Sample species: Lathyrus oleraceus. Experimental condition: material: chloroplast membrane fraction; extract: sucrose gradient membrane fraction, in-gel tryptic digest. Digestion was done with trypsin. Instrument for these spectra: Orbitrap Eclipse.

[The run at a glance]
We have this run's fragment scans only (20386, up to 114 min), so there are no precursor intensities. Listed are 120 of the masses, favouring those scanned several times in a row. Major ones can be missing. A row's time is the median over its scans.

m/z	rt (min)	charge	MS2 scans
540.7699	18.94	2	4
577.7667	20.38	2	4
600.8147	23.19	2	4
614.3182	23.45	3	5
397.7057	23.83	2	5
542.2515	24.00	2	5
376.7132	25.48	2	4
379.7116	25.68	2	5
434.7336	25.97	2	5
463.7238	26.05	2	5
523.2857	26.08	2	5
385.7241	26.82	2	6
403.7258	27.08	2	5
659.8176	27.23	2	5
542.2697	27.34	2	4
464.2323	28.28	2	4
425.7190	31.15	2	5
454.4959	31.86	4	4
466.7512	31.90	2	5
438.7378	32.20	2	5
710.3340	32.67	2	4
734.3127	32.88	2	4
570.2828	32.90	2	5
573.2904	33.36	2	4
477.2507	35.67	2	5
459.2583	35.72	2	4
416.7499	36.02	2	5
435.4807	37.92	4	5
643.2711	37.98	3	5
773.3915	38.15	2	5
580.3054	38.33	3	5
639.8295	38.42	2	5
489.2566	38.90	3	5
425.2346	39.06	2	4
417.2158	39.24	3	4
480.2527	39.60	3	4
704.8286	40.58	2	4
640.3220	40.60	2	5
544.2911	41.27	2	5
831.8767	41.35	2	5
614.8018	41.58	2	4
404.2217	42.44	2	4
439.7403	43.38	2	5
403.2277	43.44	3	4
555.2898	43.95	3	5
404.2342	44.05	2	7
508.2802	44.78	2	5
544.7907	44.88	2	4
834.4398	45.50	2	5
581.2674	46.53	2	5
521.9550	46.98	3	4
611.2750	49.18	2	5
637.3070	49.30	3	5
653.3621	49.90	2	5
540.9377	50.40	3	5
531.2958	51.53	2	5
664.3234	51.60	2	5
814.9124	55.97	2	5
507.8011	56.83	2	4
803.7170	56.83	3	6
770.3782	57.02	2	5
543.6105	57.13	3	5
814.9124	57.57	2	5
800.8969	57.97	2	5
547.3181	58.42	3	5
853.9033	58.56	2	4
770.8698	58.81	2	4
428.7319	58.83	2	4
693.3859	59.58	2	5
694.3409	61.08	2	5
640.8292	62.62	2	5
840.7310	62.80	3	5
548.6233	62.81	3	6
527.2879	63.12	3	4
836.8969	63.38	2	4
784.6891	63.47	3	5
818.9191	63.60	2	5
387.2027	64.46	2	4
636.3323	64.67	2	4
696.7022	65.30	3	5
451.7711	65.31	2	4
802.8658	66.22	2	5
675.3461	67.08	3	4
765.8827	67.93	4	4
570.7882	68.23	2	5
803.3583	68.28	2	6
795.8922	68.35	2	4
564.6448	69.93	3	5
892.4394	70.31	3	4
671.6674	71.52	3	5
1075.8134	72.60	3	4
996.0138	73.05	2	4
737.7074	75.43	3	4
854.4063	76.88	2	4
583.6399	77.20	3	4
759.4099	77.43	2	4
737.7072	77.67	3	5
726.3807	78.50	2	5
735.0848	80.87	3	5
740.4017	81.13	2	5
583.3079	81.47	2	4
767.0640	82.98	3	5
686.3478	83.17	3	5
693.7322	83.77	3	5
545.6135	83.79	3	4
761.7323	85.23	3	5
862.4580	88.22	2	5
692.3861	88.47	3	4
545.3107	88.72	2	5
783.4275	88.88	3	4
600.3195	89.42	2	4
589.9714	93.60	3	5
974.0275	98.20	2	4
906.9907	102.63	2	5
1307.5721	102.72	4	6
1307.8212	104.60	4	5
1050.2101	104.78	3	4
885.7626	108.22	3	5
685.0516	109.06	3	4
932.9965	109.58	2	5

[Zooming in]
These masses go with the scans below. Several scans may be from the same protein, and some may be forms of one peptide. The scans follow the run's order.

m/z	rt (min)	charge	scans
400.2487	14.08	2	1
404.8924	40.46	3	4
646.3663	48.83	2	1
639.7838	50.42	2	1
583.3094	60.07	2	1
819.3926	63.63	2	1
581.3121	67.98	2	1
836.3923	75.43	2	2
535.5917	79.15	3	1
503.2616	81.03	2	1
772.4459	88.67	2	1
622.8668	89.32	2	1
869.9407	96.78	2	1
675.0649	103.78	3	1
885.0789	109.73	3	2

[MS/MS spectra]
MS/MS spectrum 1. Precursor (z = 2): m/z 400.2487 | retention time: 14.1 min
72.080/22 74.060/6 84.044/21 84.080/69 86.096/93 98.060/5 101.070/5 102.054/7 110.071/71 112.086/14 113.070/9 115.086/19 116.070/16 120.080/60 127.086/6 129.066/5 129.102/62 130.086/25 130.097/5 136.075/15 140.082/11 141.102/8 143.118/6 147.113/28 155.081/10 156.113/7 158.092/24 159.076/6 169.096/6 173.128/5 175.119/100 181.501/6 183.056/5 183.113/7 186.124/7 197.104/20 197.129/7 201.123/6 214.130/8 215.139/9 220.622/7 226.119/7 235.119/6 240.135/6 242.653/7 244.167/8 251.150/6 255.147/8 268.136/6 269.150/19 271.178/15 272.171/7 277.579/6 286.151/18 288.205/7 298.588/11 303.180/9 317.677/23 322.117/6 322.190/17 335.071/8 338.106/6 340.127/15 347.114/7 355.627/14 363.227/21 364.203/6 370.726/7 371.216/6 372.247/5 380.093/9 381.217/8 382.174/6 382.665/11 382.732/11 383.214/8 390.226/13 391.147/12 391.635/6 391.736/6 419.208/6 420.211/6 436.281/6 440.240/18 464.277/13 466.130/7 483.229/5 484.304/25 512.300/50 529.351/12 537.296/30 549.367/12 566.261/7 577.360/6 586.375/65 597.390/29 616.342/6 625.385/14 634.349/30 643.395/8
ID: GRGGALLR, probability 60%
Assigned peaks: [(175.12, "y1"), (288.21, "y2"), (529.35, "y5"), (586.38, "y6"), (214.13, "b2"), (512.30, "b6"), (625.39, "b7"), (158.09, "y1-NH3"), (271.18, "y2-NH3"), (363.23, "y7-NH3^2+"), (197.10, "b2-NH3"), (484.30, "a6"), (597.39, "a7"), (391.74, "p-NH3^2+"), (86.10, "imm(L/I)")]

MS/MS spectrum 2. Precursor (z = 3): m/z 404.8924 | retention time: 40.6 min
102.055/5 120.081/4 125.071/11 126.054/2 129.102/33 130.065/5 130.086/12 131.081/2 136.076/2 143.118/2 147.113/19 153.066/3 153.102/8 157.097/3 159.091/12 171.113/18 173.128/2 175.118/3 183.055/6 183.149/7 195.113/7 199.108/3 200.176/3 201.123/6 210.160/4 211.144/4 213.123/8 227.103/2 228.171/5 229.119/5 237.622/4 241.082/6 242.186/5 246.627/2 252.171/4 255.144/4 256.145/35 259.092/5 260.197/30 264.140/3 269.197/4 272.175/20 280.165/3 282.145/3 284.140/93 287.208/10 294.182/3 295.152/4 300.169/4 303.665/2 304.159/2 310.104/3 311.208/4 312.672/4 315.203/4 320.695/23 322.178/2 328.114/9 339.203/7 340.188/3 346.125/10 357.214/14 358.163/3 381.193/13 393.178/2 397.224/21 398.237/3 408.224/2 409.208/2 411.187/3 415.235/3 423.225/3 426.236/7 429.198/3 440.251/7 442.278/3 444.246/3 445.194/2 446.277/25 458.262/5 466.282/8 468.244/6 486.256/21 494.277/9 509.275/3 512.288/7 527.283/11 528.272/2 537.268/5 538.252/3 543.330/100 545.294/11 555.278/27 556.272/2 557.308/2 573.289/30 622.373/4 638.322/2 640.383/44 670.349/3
ID: KVEESPPWIK, probability 99%
Source protein: Tyrosine/serine/threonine protein phosphatase (KIW84_041507, A0A9D4XCS0)
Assigned peaks: [(147.11, "y1"), (260.20, "y2"), (446.28, "y3"), (543.33, "y4"), (640.38, "y5"), (320.70, "y5^2+"), (228.17, "b2"), (357.21, "b3"), (486.26, "b4"), (573.29, "b5"), (129.10, "y1-H2O"), (130.09, "y1-NH3"), (242.19, "y2-H2O"), (210.16, "b2-H2O"), (211.14, "b2-NH3"), (339.20, "b3-H2O"), (340.19, "b3-NH3"), (468.24, "b4-H2O"), (555.28, "b5-H2O"), (200.18, "a2"), (458.26, "a4"), (545.29, "a5"), (195.11, "int(PP)"), (201.12, "int(VE-CO)"), (229.12, "int(VE)"), (241.08, "int(EE-H2O)"), (256.15, "int(PW-CO)"), (259.09, "int(EE)"), (272.18, "int(WI-CO)"), (282.15, "int(SPP)"), (284.14, "int(PW)"), (300.17, "int(WI)"), (328.11, "int(EES-H2O)"), (346.13, "int(EES)"), (358.16, "int(VEE)"), (381.19, "int(PPW)"), (397.22, "int(PWI)"), (411.19, "int(ESPP)"), (445.19, "int(VEES)"), (494.28, "int(PPWI)"), (102.06, "imm(E)"), (159.09, "imm(W)")]

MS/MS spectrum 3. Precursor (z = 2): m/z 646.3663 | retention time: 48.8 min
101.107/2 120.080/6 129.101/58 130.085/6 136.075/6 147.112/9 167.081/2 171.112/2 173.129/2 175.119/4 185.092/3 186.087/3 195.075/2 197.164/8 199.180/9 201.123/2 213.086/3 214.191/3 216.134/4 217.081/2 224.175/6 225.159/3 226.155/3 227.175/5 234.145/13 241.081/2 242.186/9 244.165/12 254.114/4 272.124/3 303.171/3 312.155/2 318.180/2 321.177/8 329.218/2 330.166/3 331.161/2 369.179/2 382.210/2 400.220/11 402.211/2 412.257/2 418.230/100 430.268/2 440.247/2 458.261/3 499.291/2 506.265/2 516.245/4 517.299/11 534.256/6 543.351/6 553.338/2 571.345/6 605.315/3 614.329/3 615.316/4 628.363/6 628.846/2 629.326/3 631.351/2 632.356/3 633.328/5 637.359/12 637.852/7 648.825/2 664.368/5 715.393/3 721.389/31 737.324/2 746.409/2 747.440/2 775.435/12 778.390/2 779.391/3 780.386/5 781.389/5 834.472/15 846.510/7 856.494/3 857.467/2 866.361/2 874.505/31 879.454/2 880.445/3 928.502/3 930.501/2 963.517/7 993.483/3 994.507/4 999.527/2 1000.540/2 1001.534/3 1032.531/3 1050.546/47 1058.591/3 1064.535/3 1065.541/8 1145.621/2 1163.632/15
ID: KLSELGFVPSSK, probability 99%
Source protein: L-ascorbate peroxidase (KIW84_073920, A0A9D4ZZP7)
Assigned peaks: [(147.11, "y1"), (234.15, "y2"), (321.18, "y3"), (418.23, "y4"), (517.30, "y5"), (664.37, "y6"), (721.39, "y7"), (834.47, "y8"), (963.52, "y9"), (1050.55, "y10"), (1163.63, "y11"), (242.19, "b2"), (329.22, "b3"), (458.26, "b4"), (571.35, "b5"), (628.36, "b6"), (775.44, "b7"), (874.51, "b8"), (1058.59, "b10"), (1145.62, "b11"), (129.10, "y1-H2O"), (130.09, "y1-NH3"), (216.13, "y2-H2O"), (400.22, "y4-H2O"), (499.29, "y5-H2O"), (1032.53, "y10-H2O"), (224.18, "b2-H2O"), (225.16, "b2-NH3"), (440.25, "b4-H2O"), (553.34, "b5-H2O"), (856.49, "b8-H2O"), (101.11, "a1"), (214.19, "a2"), (430.27, "a4"), (543.35, "a5"), (747.44, "a7"), (846.51, "a8"), (637.36, "p-H2O^2+"), (637.85, "p-NH3^2+"), (167.08, "int(PS-H2O)"), (171.11, "int(LG)"), (173.13, "int(LS-CO)"), (185.09, "int(PS)"), (201.12, "int(LS)"), (217.08, "int(SE)"), (254.11, "int(PSS-H2O)"), (272.12, "int(PSS)"), (312.16, "int(LSE-H2O)"), (318.18, "int(LGF)"), (330.17, "int(LSE)"), (120.08, "imm(F)")]

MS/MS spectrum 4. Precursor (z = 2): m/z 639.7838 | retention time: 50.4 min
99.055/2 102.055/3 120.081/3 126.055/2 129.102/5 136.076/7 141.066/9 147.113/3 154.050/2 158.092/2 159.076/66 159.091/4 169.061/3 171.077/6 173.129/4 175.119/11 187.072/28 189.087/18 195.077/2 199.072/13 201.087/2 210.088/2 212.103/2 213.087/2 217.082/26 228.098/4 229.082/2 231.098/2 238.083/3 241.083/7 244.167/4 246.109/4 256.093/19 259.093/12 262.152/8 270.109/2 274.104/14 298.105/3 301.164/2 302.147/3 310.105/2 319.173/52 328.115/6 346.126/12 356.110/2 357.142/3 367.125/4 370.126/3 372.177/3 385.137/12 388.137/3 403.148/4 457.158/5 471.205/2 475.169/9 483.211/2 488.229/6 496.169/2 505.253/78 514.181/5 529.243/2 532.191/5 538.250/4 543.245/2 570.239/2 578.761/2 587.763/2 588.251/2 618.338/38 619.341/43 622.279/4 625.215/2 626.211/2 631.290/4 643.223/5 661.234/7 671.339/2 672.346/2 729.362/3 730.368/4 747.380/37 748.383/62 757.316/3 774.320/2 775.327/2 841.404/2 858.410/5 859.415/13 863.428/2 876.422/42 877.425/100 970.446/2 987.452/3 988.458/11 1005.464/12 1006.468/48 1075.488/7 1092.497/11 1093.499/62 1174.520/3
ID: DASEEEIWGSR, probability 99%
Source protein: Tyrosine/serine/threonine protein phosphatase (KIW84_041507, A0A9D4XCS0)
Assigned peaks: [(175.12, "y1"), (262.15, "y2"), (319.17, "y3"), (505.25, "y4"), (618.34, "y5"), (747.38, "y6"), (876.42, "y7"), (1005.46, "y8"), (1092.50, "y9"), (187.07, "b2"), (274.10, "b3"), (403.15, "b4"), (532.19, "b5"), (661.23, "b6"), (774.32, "b7"), (158.09, "y1-NH3"), (301.16, "y3-H2O"), (302.15, "y3-NH3"), (488.23, "y4-NH3"), (858.41, "y7-H2O"), (987.45, "y8-H2O"), (169.06, "b2-H2O"), (256.09, "b3-H2O"), (385.14, "b4-H2O"), (514.18, "b5-H2O"), (643.22, "b6-H2O"), (159.08, "a2"), (246.11, "a3"), (189.09, "int(SE-CO)"), (199.07, "int(SE-H2O)"), (217.08, "int(SE)"), (231.10, "int(EE-CO)"), (241.08, "int(EE-H2O)"), (259.09, "int(EE)"), (328.12, "int(SEE-H2O)"), (346.13, "int(SEE)"), (370.13, "int(EEE-H2O)"), (372.18, "int(EEI)"), (388.14, "int(EEE)"), (475.17, "int(SEEE)"), (102.06, "imm(E)"), (159.09, "imm(W)")]

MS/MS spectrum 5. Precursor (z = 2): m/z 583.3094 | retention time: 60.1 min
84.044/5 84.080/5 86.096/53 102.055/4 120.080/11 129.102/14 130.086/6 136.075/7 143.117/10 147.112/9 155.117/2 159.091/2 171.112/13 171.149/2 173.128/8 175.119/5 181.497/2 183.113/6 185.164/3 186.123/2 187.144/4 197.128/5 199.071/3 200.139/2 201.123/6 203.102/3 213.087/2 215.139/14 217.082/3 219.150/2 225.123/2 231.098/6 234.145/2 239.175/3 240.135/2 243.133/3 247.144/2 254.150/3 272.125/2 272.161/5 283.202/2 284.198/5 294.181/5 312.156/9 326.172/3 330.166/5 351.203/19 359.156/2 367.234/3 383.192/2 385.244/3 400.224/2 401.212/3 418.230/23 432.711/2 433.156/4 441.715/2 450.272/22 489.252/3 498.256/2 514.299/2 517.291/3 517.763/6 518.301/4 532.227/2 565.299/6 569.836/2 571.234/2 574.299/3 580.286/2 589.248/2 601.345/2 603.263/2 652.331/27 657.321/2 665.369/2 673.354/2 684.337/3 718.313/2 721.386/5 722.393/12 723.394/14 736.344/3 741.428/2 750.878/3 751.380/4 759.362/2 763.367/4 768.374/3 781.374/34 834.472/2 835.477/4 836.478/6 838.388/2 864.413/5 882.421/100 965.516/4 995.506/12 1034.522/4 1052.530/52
ID: IGITESDVGFK, probability 99%
Source protein: histidine--tRNA ligase (KIW84_031595, A0A9D4XR13)
Assigned peaks: [(147.11, "y1"), (294.18, "y2"), (351.20, "y3"), (450.27, "y4"), (565.30, "y5"), (652.33, "y6"), (781.37, "y7"), (882.42, "y8"), (441.72, "y8^2+"), (995.51, "y9"), (498.26, "y9^2+"), (1052.53, "y10"), (171.11, "b2"), (284.20, "b3"), (385.24, "b4"), (129.10, "y1-H2O"), (130.09, "y1-NH3"), (763.37, "y7-H2O"), (864.41, "y8-H2O"), (432.71, "y8-H2O^2+"), (489.25, "y9-H2O^2+"), (1034.52, "y10-H2O"), (517.76, "y10-H2O^2+"), (367.23, "b4-H2O"), (143.12, "a2"), (574.30, "p-H2O^2+"), (187.14, "int(IT-CO)"), (197.13, "int(IT-H2O)"), (199.07, "int(ES-H2O)"), (203.10, "int(TE-CO)"), (213.09, "int(TE-H2O)"), (215.14, "int(IT)"), (217.08, "int(ES)"), (231.10, "int(TE)"), (254.15, "int(GIT-H2O)"), (272.13, "int(DVG)"), (272.16, "int(GIT)"), (359.16, "int(SDVG)"), (433.16, "int(TESD)"), (84.04, "imm(E-H2O)"), (84.08, "imm(K-NH3)"), (86.10, "imm(L/I)"), (102.06, "imm(E)"), (120.08, "imm(F)")]
Further peaks fit a co-eluting peptide: LSELGFVPSSK/2 at m/z 582.32, with b2 201.12, y2 234.15, b3 330.17, y4 418.23, y7 721.39, y8 834.47

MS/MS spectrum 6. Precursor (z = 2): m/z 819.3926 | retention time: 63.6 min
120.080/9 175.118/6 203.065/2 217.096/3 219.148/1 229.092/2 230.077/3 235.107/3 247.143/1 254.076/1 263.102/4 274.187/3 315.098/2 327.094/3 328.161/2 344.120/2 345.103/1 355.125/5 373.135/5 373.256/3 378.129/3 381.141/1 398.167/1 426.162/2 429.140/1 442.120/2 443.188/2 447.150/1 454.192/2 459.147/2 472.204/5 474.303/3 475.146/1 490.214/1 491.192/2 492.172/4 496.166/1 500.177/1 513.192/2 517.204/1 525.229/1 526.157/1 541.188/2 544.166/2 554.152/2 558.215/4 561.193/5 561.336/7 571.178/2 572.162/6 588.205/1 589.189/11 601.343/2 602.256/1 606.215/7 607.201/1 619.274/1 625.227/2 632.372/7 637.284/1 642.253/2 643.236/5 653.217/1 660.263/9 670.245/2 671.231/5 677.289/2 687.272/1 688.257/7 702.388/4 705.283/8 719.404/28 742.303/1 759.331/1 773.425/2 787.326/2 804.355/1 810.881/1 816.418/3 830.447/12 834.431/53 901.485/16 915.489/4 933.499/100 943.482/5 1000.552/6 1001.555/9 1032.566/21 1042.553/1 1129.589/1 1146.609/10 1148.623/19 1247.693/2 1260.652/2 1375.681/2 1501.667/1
ID: FDDNNVVDSASTVVR, probability 99%
Source protein: Nuclear transport factor 2 domain-containing protein (KIW84_035797, A0A9D4Y338)
Assigned peaks: [(175.12, "y1"), (274.19, "y2"), (373.26, "y3"), (474.30, "y4"), (561.34, "y5"), (632.37, "y6"), (719.40, "y7"), (834.43, "y8"), (933.50, "y9"), (1032.57, "y10"), (1146.61, "y11"), (1260.65, "y12"), (1375.68, "y13"), (263.10, "b2"), (378.13, "b3"), (492.17, "b4"), (606.22, "b5"), (705.28, "b6"), (804.36, "b7"), (816.42, "y8-H2O"), (915.49, "y9-H2O"), (1129.59, "y11-NH3"), (475.15, "b4-NH3"), (588.21, "b5-H2O"), (589.19, "b5-NH3"), (687.27, "b6-H2O"), (688.26, "b6-NH3"), (787.33, "b7-NH3"), (235.11, "a2"), (677.29, "a6"), (810.88, "p-NH3^2+"), (229.09, "int(NN)"), (230.08, "int(DN)"), (328.16, "int(NNV)"), (344.12, "int(DNN)"), (345.10, "int(DDN)"), (443.19, "int(DNNV)"), (459.15, "int(DDNN)"), (120.08, "imm(F)")]
Further peaks fit a co-eluting peptide: DSSTVFVAGATGQAGIR/2 at m/z 818.92, with b2 203.07, b5 490.21, y6 601.34, b6 637.28, y7 702.39, y8 773.43, y9 830.45, y10 901.49, y11 1000.55

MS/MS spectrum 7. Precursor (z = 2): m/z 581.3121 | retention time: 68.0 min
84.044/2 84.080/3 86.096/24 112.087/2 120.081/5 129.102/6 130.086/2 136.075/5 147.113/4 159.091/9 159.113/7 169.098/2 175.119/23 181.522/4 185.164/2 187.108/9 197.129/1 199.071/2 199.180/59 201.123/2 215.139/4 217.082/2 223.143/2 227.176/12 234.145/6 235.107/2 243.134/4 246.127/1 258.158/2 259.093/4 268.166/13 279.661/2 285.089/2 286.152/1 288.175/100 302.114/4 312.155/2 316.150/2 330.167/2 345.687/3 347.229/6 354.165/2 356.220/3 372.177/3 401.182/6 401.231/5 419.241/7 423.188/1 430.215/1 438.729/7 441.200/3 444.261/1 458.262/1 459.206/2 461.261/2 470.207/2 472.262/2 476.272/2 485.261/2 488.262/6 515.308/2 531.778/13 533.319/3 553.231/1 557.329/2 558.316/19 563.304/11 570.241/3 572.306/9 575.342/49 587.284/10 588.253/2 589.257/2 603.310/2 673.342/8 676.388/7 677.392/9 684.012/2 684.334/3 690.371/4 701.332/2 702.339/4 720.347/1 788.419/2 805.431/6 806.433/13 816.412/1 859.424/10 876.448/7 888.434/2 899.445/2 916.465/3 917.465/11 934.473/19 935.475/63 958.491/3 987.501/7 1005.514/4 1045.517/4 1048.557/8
ID: VSVWDPFRR, probability 99%
Source protein: Tyrosine/serine/threonine protein phosphatase (KIW84_041507, A0A9D4XCS0)
Assigned peaks: [(175.12, "y1"), (575.34, "y4"), (288.18, "y4^2+"), (690.37, "y5"), (345.69, "y5^2+"), (876.45, "y6"), (438.73, "y6^2+"), (488.26, "y7^2+"), (531.78, "y8^2+"), (187.11, "b2"), (587.28, "b5"), (684.33, "b6"), (987.50, "b8"), (461.26, "y3-NH3"), (557.33, "y4-H2O"), (558.32, "y4-NH3"), (279.66, "y4-NH3^2+"), (673.34, "y5-NH3"), (859.42, "y6-NH3"), (430.22, "y6-NH3^2+"), (958.49, "y7-NH3"), (1045.52, "y8-NH3"), (169.10, "b2-H2O"), (268.17, "b3-H2O"), (159.11, "a2"), (572.31, "p-H2O^2+"), (302.11, "int(WD)"), (401.18, "int(VWD)"), (401.23, "int(PFR)"), (112.09, "imm(R-NH3)"), (120.08, "imm(F)"), (159.09, "imm(W)")]

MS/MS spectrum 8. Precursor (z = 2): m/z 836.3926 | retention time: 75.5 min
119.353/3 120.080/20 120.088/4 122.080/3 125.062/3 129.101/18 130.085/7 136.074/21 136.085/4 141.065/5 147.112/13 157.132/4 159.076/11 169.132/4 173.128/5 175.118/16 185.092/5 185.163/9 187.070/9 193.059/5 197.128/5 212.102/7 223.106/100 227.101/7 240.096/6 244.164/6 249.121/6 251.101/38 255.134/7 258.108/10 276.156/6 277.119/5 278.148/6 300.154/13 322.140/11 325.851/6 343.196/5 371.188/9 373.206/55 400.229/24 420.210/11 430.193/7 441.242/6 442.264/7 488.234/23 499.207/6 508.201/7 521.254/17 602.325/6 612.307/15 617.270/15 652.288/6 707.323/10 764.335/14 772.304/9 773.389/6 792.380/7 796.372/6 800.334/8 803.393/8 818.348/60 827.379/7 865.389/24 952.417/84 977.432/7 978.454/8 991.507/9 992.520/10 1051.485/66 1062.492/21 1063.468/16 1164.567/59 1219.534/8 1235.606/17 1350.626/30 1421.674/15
ID: unidentified

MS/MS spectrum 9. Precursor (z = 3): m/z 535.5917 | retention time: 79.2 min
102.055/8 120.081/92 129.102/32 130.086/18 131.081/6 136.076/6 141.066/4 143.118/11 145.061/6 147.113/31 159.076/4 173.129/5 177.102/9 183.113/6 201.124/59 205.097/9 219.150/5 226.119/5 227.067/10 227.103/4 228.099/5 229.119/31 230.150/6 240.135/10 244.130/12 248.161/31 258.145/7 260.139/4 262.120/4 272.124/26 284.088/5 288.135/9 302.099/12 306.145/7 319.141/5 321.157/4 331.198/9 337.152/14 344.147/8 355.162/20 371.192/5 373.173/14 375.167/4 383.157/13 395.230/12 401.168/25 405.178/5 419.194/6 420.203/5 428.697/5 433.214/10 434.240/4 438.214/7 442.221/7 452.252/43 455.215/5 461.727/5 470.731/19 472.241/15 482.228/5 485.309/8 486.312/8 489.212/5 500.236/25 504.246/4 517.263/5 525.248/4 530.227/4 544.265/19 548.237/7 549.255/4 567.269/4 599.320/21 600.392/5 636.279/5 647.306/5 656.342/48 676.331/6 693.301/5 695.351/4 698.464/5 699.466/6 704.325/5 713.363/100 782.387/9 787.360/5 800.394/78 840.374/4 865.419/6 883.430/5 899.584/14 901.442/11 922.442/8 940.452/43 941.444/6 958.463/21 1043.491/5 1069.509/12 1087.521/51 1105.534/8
ID: VEDGVFGTSGGFGFTK, probability 99%
Source protein: Photosystem II 22 kDa protein, chloroplastic (KIW84_052636, A0A0N7BU01)
Assigned peaks: [(147.11, "y1"), (248.16, "y2"), (395.23, "y3"), (452.25, "y4"), (599.32, "y5"), (656.34, "y6"), (713.36, "y7"), (800.39, "y8"), (901.44, "y9"), (958.46, "y10"), (1105.53, "y11"), (229.12, "b2"), (344.15, "b3"), (401.17, "b4"), (500.24, "b5"), (647.31, "b6"), (704.33, "b7"), (129.10, "y1-H2O"), (130.09, "y1-NH3"), (230.15, "y2-H2O"), (434.24, "y4-H2O"), (695.35, "y7-H2O"), (782.39, "y8-H2O"), (883.43, "y9-H2O"), (442.22, "y9-H2O^2+"), (940.45, "y10-H2O"), (941.44, "y10-NH3"), (470.73, "y10-H2O^2+"), (1087.52, "y11-H2O"), (544.27, "y11-H2O^2+"), (383.16, "b4-H2O"), (482.23, "b5-H2O"), (787.36, "b8-H2O"), (201.12, "a2"), (373.17, "a4"), (472.24, "a5"), (676.33, "a7"), (131.08, "int(GT-CO)"), (141.07, "int(GT-H2O)"), (145.06, "int(SG)"), (159.08, "int(GT)"), (177.10, "int(FG-CO)"), (205.10, "int(FG)"), (262.12, "int(GGF)"), (272.12, "int(DGV)"), (284.09, "int(EDG-H2O)"), (288.14, "int(FGT-H2O)"), (302.10, "int(EDG)"), (306.15, "int(FGT)"), (319.14, "int(GGFG)"), (419.19, "int(DGVF)"), (102.06, "imm(E)"), (120.08, "imm(F)")]

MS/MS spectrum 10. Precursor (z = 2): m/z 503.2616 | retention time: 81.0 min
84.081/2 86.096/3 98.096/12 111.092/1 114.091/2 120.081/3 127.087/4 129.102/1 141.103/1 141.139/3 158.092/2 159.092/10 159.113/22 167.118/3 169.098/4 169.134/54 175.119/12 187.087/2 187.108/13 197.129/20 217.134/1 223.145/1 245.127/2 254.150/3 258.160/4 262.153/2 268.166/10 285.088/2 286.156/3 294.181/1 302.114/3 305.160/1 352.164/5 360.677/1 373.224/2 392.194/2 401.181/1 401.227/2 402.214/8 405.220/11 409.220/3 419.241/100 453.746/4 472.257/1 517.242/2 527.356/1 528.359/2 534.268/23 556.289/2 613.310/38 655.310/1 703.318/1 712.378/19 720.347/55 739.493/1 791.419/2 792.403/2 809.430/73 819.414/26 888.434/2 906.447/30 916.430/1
Compared with scan 7, this peptide measures about 156.10 Da lighter. Shared peaks include that scan's b2 and y1. Shifted by that mass, divided by the ion's charge: that scan's y4 to 419.24 (y3 here), y5 to 534.27 (y4 here), y6 to 720.35 (y5 here), y6^2+ to 360.68 (y5^2+ here).
ID: VSVWDPFR, probability 99%
Source protein: Tyrosine/serine/threonine protein phosphatase (KIW84_041507, A0A9D4XCS0)
Assigned peaks: [(175.12, "y1"), (419.24, "y3"), (534.27, "y4"), (720.35, "y5"), (360.68, "y5^2+"), (819.41, "y6"), (906.45, "y7"), (187.11, "b2"), (472.26, "b4"), (158.09, "y1-NH3"), (305.16, "y2-NH3"), (401.23, "y3-H2O"), (402.21, "y3-NH3"), (517.24, "y4-NH3"), (703.32, "y5-NH3"), (352.16, "y5-NH3^2+"), (888.43, "y7-H2O"), (169.10, "b2-H2O"), (268.17, "b3-H2O"), (159.11, "a2"), (217.13, "int(PF-CO)"), (245.13, "int(PF)"), (258.16, "int(VW-CO)"), (286.16, "int(VW)"), (302.11, "int(WD)"), (401.18, "int(VWD)"), (120.08, "imm(F)"), (159.09, "imm(W)")]

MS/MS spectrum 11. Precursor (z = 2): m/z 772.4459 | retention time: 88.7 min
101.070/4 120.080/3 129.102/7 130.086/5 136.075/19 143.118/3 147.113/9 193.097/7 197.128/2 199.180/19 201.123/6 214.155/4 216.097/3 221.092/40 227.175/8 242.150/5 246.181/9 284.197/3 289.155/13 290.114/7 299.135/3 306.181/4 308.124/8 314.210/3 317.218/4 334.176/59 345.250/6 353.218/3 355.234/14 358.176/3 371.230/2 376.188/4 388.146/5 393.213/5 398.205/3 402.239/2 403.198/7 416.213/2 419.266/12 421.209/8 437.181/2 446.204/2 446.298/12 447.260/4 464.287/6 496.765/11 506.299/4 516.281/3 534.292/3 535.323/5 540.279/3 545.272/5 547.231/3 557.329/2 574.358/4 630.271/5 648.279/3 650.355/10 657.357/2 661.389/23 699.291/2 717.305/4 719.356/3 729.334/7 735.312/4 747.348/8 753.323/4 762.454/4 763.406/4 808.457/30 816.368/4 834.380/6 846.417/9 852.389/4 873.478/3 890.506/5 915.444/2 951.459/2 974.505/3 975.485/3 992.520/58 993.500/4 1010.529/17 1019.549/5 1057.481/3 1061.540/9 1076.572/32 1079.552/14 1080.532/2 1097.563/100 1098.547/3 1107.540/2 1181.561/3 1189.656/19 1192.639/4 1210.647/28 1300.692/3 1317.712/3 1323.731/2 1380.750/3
ID: LLQIGEQNLAFGLK, probability 99%
Source protein: Coenzyme Q-binding protein COQ10 START domain-containing protein (KIW84_064278, A0A9D4WDI5)
Assigned peaks: [(147.11, "y1"), (317.22, "y3"), (464.29, "y4"), (535.32, "y5"), (762.45, "y7"), (890.51, "y8"), (1019.55, "y9"), (1076.57, "y10"), (1189.66, "y11"), (1317.71, "y12"), (227.18, "b2"), (355.23, "b3"), (129.10, "y1-H2O"), (130.09, "y1-NH3"), (447.26, "y4-NH3"), (873.48, "y8-NH3"), (1300.69, "y12-NH3"), (650.36, "y12-H2O^2+"), (1210.65, "b11-NH3"), (1380.75, "b13-NH3"), (199.18, "a2"), (101.07, "imm(Q)"), (120.08, "imm(F)")]

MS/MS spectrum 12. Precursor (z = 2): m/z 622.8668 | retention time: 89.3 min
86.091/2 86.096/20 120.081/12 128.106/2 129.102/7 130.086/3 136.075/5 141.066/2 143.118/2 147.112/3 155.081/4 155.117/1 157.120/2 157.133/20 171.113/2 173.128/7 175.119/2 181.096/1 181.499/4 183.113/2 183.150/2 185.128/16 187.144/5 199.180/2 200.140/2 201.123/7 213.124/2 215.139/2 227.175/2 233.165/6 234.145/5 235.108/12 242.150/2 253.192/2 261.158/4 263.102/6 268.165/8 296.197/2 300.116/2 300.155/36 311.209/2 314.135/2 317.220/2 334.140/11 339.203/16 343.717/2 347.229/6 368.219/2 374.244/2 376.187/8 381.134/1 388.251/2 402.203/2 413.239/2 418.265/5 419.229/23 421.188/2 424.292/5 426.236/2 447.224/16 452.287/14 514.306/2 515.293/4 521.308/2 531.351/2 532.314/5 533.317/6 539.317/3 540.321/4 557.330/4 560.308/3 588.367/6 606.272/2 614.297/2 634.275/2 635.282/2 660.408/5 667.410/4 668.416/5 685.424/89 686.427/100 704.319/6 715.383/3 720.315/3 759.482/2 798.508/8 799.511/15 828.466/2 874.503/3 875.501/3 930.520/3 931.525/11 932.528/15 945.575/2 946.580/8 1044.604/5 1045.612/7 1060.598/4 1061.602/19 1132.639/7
ID: LADFIPGLALSK, probability 99%
Source protein: Coenzyme Q-binding protein COQ10 START domain-containing protein (KIW84_064278, A0A9D4WDI5)
Assigned peaks: [(147.11, "y1"), (234.15, "y2"), (347.23, "y3"), (418.27, "y4"), (531.35, "y5"), (588.37, "y6"), (685.42, "y7"), (798.51, "y8"), (945.58, "y9"), (1060.60, "y10"), (185.13, "b2"), (300.16, "b3"), (447.22, "b4"), (560.31, "b5"), (129.10, "y1-H2O"), (130.09, "y1-NH3"), (667.41, "y7-H2O"), (157.13, "a2"), (419.23, "a4"), (532.31, "a5"), (242.15, "int(GLA)"), (268.17, "int(IPG)"), (334.14, "int(ADF)"), (339.20, "int(PGLA)"), (376.19, "int(DFI)"), (452.29, "int(PGLAL)"), (539.32, "int(PGLALS)"), (86.10, "imm(L/I)"), (120.08, "imm(F)")]

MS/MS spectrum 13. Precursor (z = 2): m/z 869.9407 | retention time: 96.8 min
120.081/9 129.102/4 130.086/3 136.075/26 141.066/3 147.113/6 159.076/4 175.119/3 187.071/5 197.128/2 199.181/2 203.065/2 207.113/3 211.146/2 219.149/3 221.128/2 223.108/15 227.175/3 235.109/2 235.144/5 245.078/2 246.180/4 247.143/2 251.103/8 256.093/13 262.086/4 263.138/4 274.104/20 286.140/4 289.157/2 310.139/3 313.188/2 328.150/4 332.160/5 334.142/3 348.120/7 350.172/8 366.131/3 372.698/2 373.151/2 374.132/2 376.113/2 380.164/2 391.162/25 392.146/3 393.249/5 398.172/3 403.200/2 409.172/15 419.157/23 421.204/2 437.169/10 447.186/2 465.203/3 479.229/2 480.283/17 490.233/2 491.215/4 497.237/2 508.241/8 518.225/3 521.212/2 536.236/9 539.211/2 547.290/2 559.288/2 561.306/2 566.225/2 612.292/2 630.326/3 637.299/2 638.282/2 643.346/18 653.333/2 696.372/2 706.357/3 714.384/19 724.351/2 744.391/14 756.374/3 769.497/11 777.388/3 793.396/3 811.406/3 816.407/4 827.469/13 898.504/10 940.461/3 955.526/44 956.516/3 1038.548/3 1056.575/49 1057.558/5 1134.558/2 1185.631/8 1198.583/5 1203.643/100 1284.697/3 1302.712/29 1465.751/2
ID: ADSYVFTGALAYSFVK, probability 99%
Source protein: phosphatidate cytidylyltransferase (KIW84_054312, A0A9D4WU11)
Assigned peaks: [(147.11, "y1"), (246.18, "y2"), (393.25, "y3"), (480.28, "y4"), (643.35, "y5"), (714.38, "y6"), (827.47, "y7"), (898.50, "y8"), (955.53, "y9"), (1056.58, "y10"), (1203.64, "y11"), (1302.71, "y12"), (187.07, "b2"), (274.10, "b3"), (437.17, "b4"), (536.24, "b5"), (129.10, "y1-H2O"), (130.09, "y1-NH3"), (696.37, "y6-H2O"), (1185.63, "y11-H2O"), (1284.70, "y12-H2O"), (256.09, "b3-H2O"), (419.16, "b4-H2O"), (518.23, "b5-H2O"), (159.08, "a2"), (409.17, "a4"), (508.24, "a5"), (203.07, "int(DS)"), (207.11, "int(AY-CO)"), (219.15, "int(VF-CO)"), (223.11, "int(SY-CO)"), (235.11, "int(AY)"), (235.14, "int(YV-CO)"), (247.14, "int(VF)"), (251.10, "int(SY)"), (263.14, "int(YV)"), (313.19, "int(GALA)"), (332.16, "int(SYV-H2O)"), (348.12, "int(DSY-H2O)"), (350.17, "int(SYV)"), (366.13, "int(DSY)"), (380.16, "int(YSF-H2O)"), (398.17, "int(YSF)"), (497.24, "int(SYVF)"), (120.08, "imm(F)"), (136.08, "imm(Y)")]

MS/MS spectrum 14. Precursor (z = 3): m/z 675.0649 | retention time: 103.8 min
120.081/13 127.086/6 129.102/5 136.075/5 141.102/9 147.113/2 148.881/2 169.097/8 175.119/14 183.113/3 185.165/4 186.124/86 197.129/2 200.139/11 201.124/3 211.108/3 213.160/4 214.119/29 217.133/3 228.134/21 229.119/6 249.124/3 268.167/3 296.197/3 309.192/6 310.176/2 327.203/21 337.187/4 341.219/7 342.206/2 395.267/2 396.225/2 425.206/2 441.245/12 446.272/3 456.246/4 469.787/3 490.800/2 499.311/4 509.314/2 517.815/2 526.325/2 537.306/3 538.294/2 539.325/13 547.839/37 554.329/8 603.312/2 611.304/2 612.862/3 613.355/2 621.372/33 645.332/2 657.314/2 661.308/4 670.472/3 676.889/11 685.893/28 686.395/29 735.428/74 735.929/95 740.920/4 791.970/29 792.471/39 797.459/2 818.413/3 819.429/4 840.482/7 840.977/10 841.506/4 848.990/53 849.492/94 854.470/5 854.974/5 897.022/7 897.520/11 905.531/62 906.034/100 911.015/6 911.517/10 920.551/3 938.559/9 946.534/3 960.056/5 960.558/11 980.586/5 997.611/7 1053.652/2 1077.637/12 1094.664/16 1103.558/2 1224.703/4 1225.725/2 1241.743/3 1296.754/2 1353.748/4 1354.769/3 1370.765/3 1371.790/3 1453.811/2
ID: NVLNIVEFPPTEIILRR, probability 99%
Source protein: Tyrosine/serine/threonine protein phosphatase (KIW84_041507, A0A9D4XCS0)
Assigned peaks: [(175.12, "y1"), (670.47, "y5"), (997.61, "y8"), (499.31, "y8^2+"), (1094.66, "y9"), (547.84, "y9^2+"), (1241.74, "y10"), (621.37, "y10^2+"), (685.89, "y11^2+"), (735.43, "y12^2+"), (791.97, "y13^2+"), (848.99, "y14^2+"), (905.53, "y15^2+"), (214.12, "b2"), (327.20, "b3"), (441.25, "b4"), (554.33, "b5"), (980.59, "y8-NH3"), (490.80, "y8-NH3^2+"), (1077.64, "y9-NH3"), (539.33, "y9-NH3^2+"), (1224.70, "y10-NH3"), (612.86, "y10-NH3^2+"), (1353.75, "y11-NH3"), (676.89, "y11-H2O^2+"), (840.48, "y14-NH3^2+"), (897.02, "y15-NH3^2+"), (309.19, "b3-H2O"), (310.18, "b3-NH3"), (537.31, "b5-NH3"), (186.12, "a2"), (185.17, "int(VL-CO)"), (200.14, "int(LN-CO)"), (201.12, "int(VE-CO)"), (211.11, "int(VE-H2O)"), (213.16, "int(VL)"), (228.13, "int(LN)"), (229.12, "int(VE)"), (341.22, "int(LNI)"), (425.21, "int(PPTE)"), (456.25, "int(NIVE)"), (120.08, "imm(F)"), (686.40, "y11^2+ M+1"), (735.93, "y12^2+ M+1"), (792.47, "y13^2+ M+1"), (840.98, "y14-NH3^2+ M+1"), (849.49, "y14^2+ M+1"), (897.52, "y15-NH3^2+ M+1"), (906.03, "y15^2+ M+1")]

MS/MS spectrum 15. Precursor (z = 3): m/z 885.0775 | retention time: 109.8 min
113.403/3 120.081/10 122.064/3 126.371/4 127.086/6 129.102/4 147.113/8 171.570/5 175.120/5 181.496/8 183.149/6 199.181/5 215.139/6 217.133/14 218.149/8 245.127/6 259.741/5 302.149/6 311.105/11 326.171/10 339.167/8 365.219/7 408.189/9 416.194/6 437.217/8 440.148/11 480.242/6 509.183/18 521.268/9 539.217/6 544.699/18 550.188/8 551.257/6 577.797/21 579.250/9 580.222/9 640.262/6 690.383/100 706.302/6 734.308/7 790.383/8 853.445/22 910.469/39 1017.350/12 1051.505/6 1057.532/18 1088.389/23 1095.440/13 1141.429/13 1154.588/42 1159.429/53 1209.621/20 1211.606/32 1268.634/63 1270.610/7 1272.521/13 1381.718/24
ID: M[+15.9949]YEVTM[+15.9949]DDAAIIGGPFGYPLDFAK, probability 99%
Source protein: Plastid-lipid-associated protein 12 (KIW84_066462, A0A9D5A8M4)
Assigned peaks: [(147.11, "y1"), (218.15, "y2"), (365.22, "y3"), (480.24, "y4"), (690.38, "y6"), (853.45, "y7"), (910.47, "y8"), (1057.53, "y9"), (1154.59, "y10"), (577.80, "y10^2+"), (1211.61, "y11"), (1268.63, "y12"), (1381.72, "y13"), (311.11, "b2"), (440.15, "b3"), (539.22, "b4"), (640.26, "b5"), (1017.35, "b8"), (1088.39, "b9"), (1159.43, "b10"), (1272.52, "b11"), (129.10, "y1-H2O"), (1141.43, "b10-H2O"), (217.13, "int(PF-CO)"), (245.13, "int(PF)"), (302.15, "int(GPF)"), (326.17, "int(PLD)"), (120.08, "imm(F)")]

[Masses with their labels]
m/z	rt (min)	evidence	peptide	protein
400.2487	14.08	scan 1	GRGGALLR (uncertain)	-
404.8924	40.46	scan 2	KVEESPPWIK	Tyrosine/serine/threonine protein phosphatase (A0A9D4XCS0)
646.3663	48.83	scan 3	KLSELGFVPSSK	L-ascorbate peroxidase (A0A9D4ZZP7)
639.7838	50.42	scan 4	DASEEEIWGSR	Tyrosine/serine/threonine protein phosphatase (A0A9D4XCS0)
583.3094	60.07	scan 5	IGITESDVGFK	histidine--tRNA ligase (A0A9D4XR13)
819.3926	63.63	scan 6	FDDNNVVDSASTVVR	Nuclear transport factor 2 domain-containing protein (A0A9D4Y338)
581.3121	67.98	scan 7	VSVWDPFRR	Tyrosine/serine/threonine protein phosphatase (A0A9D4XCS0)
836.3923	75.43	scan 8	unassigned	-
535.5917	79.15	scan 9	VEDGVFGTSGGFGFTK	Photosystem II 22 kDa protein, chloroplastic (A0A0N7BU01)
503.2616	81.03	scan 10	VSVWDPFR	Tyrosine/serine/threonine protein phosphatase (A0A9D4XCS0)
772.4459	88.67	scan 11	LLQIGEQNLAFGLK	Coenzyme Q-binding protein COQ10 START domain-containing protein (A0A9D4WDI5)
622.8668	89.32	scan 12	LADFIPGLALSK	Coenzyme Q-binding protein COQ10 START domain-containing protein (A0A9D4WDI5)
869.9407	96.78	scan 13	ADSYVFTGALAYSFVK	phosphatidate cytidylyltransferase (A0A9D4WU11)
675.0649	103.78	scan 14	NVLNIVEFPPTEIILRR	Tyrosine/serine/threonine protein phosphatase (A0A9D4XCS0)
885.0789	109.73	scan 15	M[+15.9949]YEVTM[+15.9949]DDAAIIGGPFGYPLDFAK	Plastid-lipid-associated protein 12 (A0A9D5A8M4)

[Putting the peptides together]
- Scans 2, 4, 7, 10 and 14: 5 peptides of Tyrosine/serine/threonine protein phosphatase (KIW84_041507, A0A9D4XCS0). These scans cover residues 57-65, 71-81 and 127-153 of its 251 residues.
- Scans 11 and 12: 2 peptides of Coenzyme Q-binding protein COQ10 START domain-containing protein (KIW84_064278, A0A9D4WDI5). These scans cover residues 136-147 and 158-171 of its 284 residues.